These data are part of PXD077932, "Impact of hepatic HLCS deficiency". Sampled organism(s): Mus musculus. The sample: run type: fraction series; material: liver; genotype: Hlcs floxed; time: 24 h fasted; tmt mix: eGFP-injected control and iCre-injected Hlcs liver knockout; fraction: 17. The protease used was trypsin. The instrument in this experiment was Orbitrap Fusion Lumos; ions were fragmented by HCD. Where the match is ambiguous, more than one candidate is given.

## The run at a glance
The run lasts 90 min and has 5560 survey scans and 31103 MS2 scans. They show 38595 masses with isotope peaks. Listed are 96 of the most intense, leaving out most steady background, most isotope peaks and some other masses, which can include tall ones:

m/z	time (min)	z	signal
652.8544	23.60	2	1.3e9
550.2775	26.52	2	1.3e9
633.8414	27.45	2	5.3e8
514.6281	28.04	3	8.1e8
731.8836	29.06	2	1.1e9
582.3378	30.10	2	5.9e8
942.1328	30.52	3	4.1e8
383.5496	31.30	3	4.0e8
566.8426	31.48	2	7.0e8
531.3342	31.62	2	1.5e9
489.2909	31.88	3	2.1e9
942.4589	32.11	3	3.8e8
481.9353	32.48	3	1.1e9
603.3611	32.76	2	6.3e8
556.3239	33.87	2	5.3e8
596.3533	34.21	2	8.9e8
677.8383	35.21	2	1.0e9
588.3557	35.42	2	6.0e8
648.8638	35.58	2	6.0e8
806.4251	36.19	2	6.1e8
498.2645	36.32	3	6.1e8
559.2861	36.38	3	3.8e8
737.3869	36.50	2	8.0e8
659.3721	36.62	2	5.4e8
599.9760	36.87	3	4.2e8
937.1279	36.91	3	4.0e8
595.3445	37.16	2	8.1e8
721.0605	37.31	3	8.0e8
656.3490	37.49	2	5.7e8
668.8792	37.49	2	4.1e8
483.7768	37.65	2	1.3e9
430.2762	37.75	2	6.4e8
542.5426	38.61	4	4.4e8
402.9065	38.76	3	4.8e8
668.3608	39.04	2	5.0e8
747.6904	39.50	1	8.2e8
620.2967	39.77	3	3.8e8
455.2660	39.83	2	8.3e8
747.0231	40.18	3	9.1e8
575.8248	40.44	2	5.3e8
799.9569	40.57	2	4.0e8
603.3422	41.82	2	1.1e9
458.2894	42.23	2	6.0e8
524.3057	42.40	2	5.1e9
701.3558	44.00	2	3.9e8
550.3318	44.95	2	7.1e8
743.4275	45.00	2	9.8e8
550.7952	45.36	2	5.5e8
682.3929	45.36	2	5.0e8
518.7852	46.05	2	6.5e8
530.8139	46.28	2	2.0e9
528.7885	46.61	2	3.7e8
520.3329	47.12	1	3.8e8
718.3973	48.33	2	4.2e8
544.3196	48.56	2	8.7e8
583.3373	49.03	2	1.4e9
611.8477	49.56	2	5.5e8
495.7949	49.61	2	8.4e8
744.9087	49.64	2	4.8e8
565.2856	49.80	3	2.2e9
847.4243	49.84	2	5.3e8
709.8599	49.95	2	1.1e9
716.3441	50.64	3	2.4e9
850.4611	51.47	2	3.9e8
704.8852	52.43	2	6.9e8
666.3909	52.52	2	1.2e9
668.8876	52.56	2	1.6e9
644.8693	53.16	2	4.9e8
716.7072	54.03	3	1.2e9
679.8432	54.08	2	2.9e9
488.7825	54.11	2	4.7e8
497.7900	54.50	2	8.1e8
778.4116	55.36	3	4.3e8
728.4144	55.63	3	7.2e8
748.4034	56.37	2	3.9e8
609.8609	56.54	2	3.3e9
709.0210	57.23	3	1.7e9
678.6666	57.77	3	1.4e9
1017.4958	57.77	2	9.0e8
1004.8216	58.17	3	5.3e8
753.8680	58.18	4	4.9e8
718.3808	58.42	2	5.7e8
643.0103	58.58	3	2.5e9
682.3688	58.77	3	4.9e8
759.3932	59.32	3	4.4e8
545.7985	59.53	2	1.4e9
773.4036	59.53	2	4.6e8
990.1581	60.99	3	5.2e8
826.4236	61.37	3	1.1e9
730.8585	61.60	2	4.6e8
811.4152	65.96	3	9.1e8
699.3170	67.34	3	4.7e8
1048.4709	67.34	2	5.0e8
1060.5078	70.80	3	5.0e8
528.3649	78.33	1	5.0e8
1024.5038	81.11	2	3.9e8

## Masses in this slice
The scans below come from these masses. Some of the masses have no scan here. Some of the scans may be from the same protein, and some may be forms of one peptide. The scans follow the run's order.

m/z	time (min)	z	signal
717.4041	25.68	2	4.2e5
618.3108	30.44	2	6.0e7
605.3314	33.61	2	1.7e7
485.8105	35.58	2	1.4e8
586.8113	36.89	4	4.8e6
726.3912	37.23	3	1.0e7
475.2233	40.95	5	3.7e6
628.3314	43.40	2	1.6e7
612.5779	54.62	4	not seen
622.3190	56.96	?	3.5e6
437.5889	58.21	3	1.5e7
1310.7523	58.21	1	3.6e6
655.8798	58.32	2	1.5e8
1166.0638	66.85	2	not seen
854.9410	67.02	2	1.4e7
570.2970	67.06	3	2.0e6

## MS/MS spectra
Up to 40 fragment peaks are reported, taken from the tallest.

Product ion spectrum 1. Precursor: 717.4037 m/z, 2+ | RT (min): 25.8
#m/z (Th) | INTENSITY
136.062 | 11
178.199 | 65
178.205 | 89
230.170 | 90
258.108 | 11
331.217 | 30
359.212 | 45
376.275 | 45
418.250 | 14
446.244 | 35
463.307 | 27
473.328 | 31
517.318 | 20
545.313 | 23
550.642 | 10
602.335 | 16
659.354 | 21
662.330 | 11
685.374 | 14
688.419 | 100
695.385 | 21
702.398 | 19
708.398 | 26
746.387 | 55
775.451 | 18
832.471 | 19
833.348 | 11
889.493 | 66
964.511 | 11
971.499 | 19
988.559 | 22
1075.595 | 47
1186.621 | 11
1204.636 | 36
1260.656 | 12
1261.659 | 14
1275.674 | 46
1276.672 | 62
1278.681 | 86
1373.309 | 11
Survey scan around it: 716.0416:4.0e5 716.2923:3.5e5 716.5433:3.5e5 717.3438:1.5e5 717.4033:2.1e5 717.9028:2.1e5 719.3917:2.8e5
Proposed peptides:
1. [+229.1629]-ESVGGSPQSK[+229.1629] 99%
Annotation:
  376.275 y1
  463.307 y2
  688.419 y4
  775.451 y5
  832.471 y6
  889.493 y7
  988.559 y8
  1075.595 y9
  359.212 b1
  446.244 b2
  545.313 b3
  602.335 b4
  659.354 b5
  746.387 b6
  971.499 b8
  331.217 a1
  418.250 a2
  517.318 a3
  708.398 prec-H2O^2
  230.170 intact tag

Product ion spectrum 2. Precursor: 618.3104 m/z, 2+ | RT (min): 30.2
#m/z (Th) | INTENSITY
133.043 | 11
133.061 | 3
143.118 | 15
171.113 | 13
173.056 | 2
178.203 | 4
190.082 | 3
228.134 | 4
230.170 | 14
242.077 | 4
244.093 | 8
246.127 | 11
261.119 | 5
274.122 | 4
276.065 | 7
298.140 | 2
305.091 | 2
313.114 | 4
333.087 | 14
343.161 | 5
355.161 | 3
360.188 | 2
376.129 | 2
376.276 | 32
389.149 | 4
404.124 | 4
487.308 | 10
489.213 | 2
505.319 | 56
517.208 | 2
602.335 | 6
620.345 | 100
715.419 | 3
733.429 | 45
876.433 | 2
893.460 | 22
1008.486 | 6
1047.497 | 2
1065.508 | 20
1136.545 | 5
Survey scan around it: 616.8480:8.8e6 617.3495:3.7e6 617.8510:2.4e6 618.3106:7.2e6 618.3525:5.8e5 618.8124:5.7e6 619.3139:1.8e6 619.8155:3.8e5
Proposed peptides:
1. VAGDC[+57.0215]LDEK[+229.1629] 99%
Annotation:
  376.276 y1
  505.319 y2
  620.345 y3
  733.429 y4
  893.460 y5
  1008.486 y6
  1065.508 y7
  1136.545 y8
  171.113 b2
  228.134 b3
  343.161 b4
  487.308 y2-H2O
  602.335 y3-H2O
  715.419 y4-H2O
  876.433 y5-NH3
  1047.497 y7-H2O
  143.118 a2
  173.056 int. GD
  244.093 int. AGD
  246.127 int. C[+57.0215]L-CO
  274.122 int. C[+57.0215]L
  276.065 int. DC[+57.0215]
  333.087 int. GDC[+57.0215]
  389.149 int. DC[+57.0215]L
  404.124 int. AGDC[+57.0215]
  133.043 C(cam) immonium
  230.170 intact tag

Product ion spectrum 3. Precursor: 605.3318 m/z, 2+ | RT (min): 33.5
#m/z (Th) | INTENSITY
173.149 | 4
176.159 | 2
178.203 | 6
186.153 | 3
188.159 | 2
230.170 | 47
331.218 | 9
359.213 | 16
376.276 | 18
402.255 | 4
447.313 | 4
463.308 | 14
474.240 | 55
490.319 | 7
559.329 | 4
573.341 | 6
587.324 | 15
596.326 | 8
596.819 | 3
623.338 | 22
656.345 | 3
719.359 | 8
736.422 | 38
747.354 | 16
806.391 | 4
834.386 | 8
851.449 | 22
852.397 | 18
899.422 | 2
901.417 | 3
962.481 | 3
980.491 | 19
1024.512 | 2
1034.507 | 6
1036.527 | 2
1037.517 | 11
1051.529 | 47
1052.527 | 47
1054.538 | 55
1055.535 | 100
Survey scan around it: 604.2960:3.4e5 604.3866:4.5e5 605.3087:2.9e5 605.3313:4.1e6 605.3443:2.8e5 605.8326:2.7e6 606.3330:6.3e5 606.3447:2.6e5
Proposed peptides:
1. [+229.1629]-EDAMASK[+229.1629] 85%
Annotation:
  376.276 y1
  463.308 y2
  736.422 y5
  851.449 y6
  359.213 b1
  474.240 b2
  747.354 b5
  834.386 b6
  331.218 a1
  719.359 a5
  806.391 a6
  596.326 prec-H2O^2
  596.819 prec-NH3^2
  230.170 intact tag

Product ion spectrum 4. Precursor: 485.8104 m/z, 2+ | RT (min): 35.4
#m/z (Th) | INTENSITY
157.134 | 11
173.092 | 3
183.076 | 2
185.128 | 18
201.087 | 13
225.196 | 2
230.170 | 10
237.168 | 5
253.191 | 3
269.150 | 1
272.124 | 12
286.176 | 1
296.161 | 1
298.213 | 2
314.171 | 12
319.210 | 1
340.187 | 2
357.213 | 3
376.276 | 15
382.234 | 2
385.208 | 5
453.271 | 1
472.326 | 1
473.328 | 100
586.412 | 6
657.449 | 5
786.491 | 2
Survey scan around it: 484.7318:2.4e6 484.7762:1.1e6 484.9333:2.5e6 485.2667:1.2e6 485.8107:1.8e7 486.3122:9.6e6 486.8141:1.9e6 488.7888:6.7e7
Proposed peptides:
1. ELAALPK[+229.1629] 80%
2. EALALPK[+229.1629] 15%
Two adjacent residues could be the other way round.
Annotation, assuming the first:
  376.276 y1
  473.328 y2
  586.412 y3
  657.449 y4
  314.171 b3
  385.208 b4
  296.161 b3-H2O
  286.176 a3
  357.213 a4
  157.134 int. LA-CO
  185.128 int. LA
  230.170 intact tag

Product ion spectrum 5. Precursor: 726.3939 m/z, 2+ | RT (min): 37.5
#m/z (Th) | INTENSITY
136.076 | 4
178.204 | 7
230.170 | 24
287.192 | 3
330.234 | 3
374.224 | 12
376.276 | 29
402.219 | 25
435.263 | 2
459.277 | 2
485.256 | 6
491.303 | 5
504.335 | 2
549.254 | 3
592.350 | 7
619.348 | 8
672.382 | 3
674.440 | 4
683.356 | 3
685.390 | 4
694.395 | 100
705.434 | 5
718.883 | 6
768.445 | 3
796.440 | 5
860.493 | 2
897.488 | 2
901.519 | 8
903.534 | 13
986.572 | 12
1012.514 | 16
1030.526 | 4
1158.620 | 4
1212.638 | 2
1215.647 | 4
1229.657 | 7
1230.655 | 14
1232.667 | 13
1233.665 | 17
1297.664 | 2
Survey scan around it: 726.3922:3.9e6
Proposed peptides:
1. [+229.1629]-GDM[+15.9949]PTLTDK[+229.1629] 99%
Annotation:
  376.276 y1
  491.303 y2
  592.350 y3
  705.434 y4
  903.534 y6
  287.192 b1
  402.219 b2
  549.254 b3
  986.572 y7-CH4SO
  485.256 b3-CH4SO
  683.356 b5-CH4SO
  796.440 b6-CH4SO
  897.488 b7-CH4SO
  1012.514 b8-CH4SO
  374.224 a2
  694.395 prec-CH4SO^2
  230.170 intact tag

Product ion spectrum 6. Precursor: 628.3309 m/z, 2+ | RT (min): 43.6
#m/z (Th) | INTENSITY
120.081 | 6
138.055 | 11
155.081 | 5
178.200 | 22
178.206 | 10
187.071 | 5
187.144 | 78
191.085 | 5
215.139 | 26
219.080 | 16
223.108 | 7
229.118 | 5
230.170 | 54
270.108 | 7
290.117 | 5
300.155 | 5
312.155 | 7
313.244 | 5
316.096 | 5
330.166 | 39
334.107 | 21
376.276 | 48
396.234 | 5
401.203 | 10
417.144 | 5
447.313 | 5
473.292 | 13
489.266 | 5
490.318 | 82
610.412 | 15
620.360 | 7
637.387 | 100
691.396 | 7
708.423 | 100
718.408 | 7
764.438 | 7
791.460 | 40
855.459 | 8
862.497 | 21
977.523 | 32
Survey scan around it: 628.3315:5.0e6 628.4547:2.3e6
Proposed peptides:
1. TLDAM[+15.9949]AFNK[+229.1629] 99%
Annotation:
  376.276 y1
  490.318 y2
  637.387 y3
  708.423 y4
  855.459 y5
  215.139 b2
  330.166 b3
  401.203 b4
  473.292 y2-NH3
  620.360 y3-NH3
  691.396 y4-NH3
  791.460 y5-CH4SO
  862.497 y6-CH4SO
  977.523 y7-CH4SO
  312.155 b3-H2O
  187.144 a2
  187.071 int. DA
  191.085 int. AM[+15.9949]-CO
  219.080 int. AM[+15.9949]
  229.118 int. LD
  290.117 int. AM[+15.9949]A
  300.155 int. LDA
  334.107 int. DAM[+15.9949]
  120.081 F immonium
  230.170 intact tag

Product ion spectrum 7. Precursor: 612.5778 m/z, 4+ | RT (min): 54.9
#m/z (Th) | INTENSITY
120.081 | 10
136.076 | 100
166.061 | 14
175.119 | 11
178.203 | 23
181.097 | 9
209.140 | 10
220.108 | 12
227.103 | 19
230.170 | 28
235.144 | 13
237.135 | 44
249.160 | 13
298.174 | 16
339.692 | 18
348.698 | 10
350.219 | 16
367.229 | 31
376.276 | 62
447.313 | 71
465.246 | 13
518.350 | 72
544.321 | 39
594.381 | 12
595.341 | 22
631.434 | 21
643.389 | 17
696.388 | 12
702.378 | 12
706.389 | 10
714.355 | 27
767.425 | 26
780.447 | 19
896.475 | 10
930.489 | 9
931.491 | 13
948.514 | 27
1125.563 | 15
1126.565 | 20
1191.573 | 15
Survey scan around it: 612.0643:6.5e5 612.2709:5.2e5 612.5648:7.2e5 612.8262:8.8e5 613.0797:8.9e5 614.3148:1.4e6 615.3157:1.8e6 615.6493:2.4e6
Proposed peptides:
1. VHLDIQVGEHANNYPEIAAK[+229.1629] 90%
Annotation:
  376.276 y1
  447.313 y2
  518.350 y3
  631.434 y4
  237.135 b2
  350.219 b3
  465.246 b4
  706.389 b6
  714.355 b13^2
  209.140 a2
  227.103 int. PE
  136.076 Y immonium
  230.170 intact tag

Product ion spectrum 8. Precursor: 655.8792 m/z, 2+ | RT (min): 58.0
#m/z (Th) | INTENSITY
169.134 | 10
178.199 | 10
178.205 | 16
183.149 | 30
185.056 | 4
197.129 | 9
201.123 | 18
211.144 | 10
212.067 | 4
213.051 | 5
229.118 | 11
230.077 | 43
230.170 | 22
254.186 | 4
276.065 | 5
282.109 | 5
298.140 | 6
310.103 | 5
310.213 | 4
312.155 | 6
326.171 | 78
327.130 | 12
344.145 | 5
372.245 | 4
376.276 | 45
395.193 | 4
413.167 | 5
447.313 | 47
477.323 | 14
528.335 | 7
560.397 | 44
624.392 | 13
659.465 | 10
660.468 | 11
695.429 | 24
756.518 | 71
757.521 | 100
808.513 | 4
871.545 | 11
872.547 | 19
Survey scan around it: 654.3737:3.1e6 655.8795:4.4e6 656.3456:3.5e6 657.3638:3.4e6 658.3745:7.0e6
Proposed peptides:
1. DNPLDPVLAK[+229.1629] 99%
Annotation:
  376.276 y1
  447.313 y2
  560.397 y3
  659.465 y4
  756.518 y5
  871.545 y6
  230.077 b2
  327.130 b3
  212.067 b2-H2O
  213.051 b2-NH3
  310.103 b3-NH3
  310.213 int. PVL
  312.155 int. DPV
  326.171 int. PLD
  230.170 intact tag

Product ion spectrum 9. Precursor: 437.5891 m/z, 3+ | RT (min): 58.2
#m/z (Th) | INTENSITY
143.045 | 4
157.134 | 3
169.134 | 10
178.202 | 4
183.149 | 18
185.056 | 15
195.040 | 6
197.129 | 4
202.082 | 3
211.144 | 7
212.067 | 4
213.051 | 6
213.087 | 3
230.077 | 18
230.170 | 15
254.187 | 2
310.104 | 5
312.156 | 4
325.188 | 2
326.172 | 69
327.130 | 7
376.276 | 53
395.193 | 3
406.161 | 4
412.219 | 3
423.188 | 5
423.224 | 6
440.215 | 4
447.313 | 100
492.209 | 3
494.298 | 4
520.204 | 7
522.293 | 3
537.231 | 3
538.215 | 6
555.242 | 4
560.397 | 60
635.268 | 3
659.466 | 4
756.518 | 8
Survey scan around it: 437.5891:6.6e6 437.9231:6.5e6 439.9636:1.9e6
Same neutral mass as scan 8, at another charge and at about the same time. Shared peaks include scan 8's b2, b3, y1, y2, y3, y4 and y5.
Proposed peptides:
1. DNPLDPVLAK[+229.1629] 99%
Annotation:
  376.276 y1
  447.313 y2
  560.397 y3
  659.466 y4
  756.518 y5
  230.077 b2
  327.130 b3
  440.215 b4
  555.242 b5
  212.067 b2-H2O
  213.051 b2-NH3
  310.104 b3-NH3
  423.188 b4-NH3
  537.231 b5-H2O
  538.215 b5-NH3
  635.268 b6-NH3
  202.082 a2
  412.219 a4
  169.134 int. PV-CO
  183.149 int. PL-CO
  197.129 int. PV
  211.144 int. PL
  213.087 int. DP
  312.156 int. DPV
  325.188 int. NPL
  326.172 int. PLD
  423.224 int. PLDP
  522.293 int. PLDPV
  230.170 intact tag

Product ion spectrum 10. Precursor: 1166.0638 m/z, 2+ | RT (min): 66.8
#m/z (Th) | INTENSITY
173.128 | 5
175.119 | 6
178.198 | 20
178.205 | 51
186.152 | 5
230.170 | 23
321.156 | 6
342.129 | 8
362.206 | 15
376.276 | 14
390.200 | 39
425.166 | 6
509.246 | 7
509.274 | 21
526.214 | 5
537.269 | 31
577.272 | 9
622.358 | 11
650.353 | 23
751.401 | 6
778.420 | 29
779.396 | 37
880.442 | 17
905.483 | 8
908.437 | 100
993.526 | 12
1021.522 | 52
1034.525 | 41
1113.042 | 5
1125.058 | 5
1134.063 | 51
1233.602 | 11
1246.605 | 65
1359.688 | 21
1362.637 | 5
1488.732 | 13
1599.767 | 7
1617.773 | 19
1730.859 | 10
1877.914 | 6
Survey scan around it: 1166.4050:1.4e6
Proposed peptides:
1. [+229.1629]-C[+57.0215]FIEEIPDETM[+15.9949]VIGNYR 99%
Annotation:
  175.119 y1
  509.246 y4
  390.200 b1
  537.269 b2
  650.353 b3
  779.396 b4
  908.437 b5
  1021.522 b6
  1233.602 b8
  1362.637 b9
  321.156 y2-NH3
  905.483 y8-CH4SO
  1034.525 y9-CH4SO
  1246.605 y11-CH4SO
  1359.688 y12-CH4SO
  1488.732 y13-CH4SO
  1617.773 y14-CH4SO
  1730.859 y15-CH4SO
  1877.914 y16-CH4SO
  362.206 a1
  509.274 a2
  622.358 a3
  751.401 a4
  880.442 a5
  993.526 a6
  1134.063 prec-CH4SO^2
  342.129 int. PDE
  230.170 intact tag

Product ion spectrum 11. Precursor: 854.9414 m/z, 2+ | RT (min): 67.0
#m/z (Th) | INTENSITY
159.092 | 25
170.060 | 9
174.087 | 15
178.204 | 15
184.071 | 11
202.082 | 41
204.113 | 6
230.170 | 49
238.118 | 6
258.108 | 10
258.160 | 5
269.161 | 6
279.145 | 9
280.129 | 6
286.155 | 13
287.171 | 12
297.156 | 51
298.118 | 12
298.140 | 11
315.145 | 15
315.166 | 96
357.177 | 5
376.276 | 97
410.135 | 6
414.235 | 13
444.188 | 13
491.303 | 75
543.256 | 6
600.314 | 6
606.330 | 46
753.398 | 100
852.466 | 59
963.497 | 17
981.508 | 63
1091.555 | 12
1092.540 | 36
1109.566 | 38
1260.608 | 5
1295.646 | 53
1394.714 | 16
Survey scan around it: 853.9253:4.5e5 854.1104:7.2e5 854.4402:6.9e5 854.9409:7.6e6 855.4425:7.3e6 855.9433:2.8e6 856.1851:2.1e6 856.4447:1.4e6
Proposed peptides:
1. NSIVWQEVFDDK[+229.1629] 99%
Annotation:
  376.276 y1
  491.303 y2
  606.330 y3
  753.398 y4
  852.466 y5
  981.508 y6
  1109.566 y7
  1295.646 y8
  1394.714 y9
  202.082 b2
  315.166 b3
  414.235 b4
  600.314 b5
  963.497 y6-H2O
  1091.555 y7-H2O
  1092.540 y7-NH3
  184.071 b2-H2O
  297.156 b3-H2O
  298.140 b3-NH3
  174.087 a2
  287.171 a3
  258.108 int. QE
  258.160 int. VW-CO
  286.155 int. VW
  315.145 int. WQ
  357.177 int. QEV
  444.188 int. WQE
  543.256 int. VWQE
  159.092 W immonium
  230.170 intact tag

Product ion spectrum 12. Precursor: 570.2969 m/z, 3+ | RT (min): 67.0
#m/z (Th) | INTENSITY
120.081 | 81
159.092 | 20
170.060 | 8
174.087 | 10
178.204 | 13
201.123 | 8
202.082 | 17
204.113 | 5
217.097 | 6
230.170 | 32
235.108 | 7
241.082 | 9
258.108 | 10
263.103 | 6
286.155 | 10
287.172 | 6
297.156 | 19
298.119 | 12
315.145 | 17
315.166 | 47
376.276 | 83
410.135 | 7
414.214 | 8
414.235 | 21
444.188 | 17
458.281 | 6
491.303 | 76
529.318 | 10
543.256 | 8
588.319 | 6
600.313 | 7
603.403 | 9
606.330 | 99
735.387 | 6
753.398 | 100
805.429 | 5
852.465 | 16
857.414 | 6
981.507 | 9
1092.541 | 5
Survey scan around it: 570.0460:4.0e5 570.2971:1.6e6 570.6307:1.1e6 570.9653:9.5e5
Same neutral mass as scan 11, in a different charge state and at about the same time. The peaks in common include scan 11's b4, b5, y1, y2, y3, y4, y5 and y6.
Proposed peptides:
1. NSIVWQEVFDDK[+229.1629] 99%
Annotation:
  376.276 y1
  491.303 y2
  606.330 y3
  753.398 y4
  852.465 y5
  981.507 y6
  202.082 b2
  315.166 b3
  414.235 b4
  600.313 b5
  857.414 b7
  588.319 y3-H2O
  735.387 y4-H2O
  1092.541 y7-NH3
  297.156 b3-H2O
  174.087 a2
  287.172 a3
  201.123 int. SI
  235.108 int. FD-CO
  258.108 int. QE
  263.103 int. FD
  286.155 int. VW
  315.145 int. WQ
  414.214 int. VWQ
  444.188 int. WQE
  543.256 int. VWQE
  120.081 F immonium
  159.092 W immonium
  230.170 intact tag

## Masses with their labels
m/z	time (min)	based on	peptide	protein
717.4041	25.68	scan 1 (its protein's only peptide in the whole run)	[+229.1629]-ESVGGSPQSK[+229.1629]	Dmtn (rests on one peptide)
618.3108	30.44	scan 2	VAGDC[+57.0215]LDEK[+229.1629]	Lrrc59
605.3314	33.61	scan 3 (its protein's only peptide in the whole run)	[+229.1629]-EDAMASK[+229.1629]	Smpd5 (rests on one peptide)
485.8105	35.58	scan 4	ELAALPK[+229.1629] (uncertain)	Lrrc59, if the peptide is right
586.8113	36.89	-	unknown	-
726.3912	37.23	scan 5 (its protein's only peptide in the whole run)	[+229.1629]-GDM[+15.9949]PTLTDK[+229.1629]	Ndst1 (rests on one peptide)
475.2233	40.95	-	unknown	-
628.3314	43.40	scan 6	TLDAM[+15.9949]AFNK[+229.1629]	Hexb
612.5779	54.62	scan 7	VHLDIQVGEHANNYPEIAAK[+229.1629]	Tmed4
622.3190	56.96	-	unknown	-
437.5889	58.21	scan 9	DNPLDPVLAK[+229.1629]	Lrrc59
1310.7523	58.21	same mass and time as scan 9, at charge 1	DNPLDPVLAK[+229.1629]	Lrrc59
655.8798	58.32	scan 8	DNPLDPVLAK[+229.1629]	Lrrc59
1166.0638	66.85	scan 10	[+229.1629]-C[+57.0215]FIEEIPDETM[+15.9949]VIGNYR	Tmed4 (or a close relative)
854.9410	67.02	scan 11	NSIVWQEVFDDK[+229.1629]	Hexb
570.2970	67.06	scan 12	NSIVWQEVFDDK[+229.1629]	Hexb

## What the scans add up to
- Scans 2, 8 and 9: 2 peptides of Leucine-rich repeat-containing protein 59 (Lrrc59, Q922Q8). These scans cover residues 117-135 of its 307 residues. Scan 4 may belong here too.
- Scans 6, 11 and 12: 2 peptides of Beta-hexosaminidase subunit beta (Hexb, P20060). These scans cover residues 201-209 and 380-391 of its 536 residues.
- Scans 7 and 10: 2 peptides of Transmembrane emp24 domain-containing protein 4 (Tmed4, Q8R1V4). These scans cover residues 41-57 and 131-150 of its 227 residues. 1 of the peptides could also come from a close relative.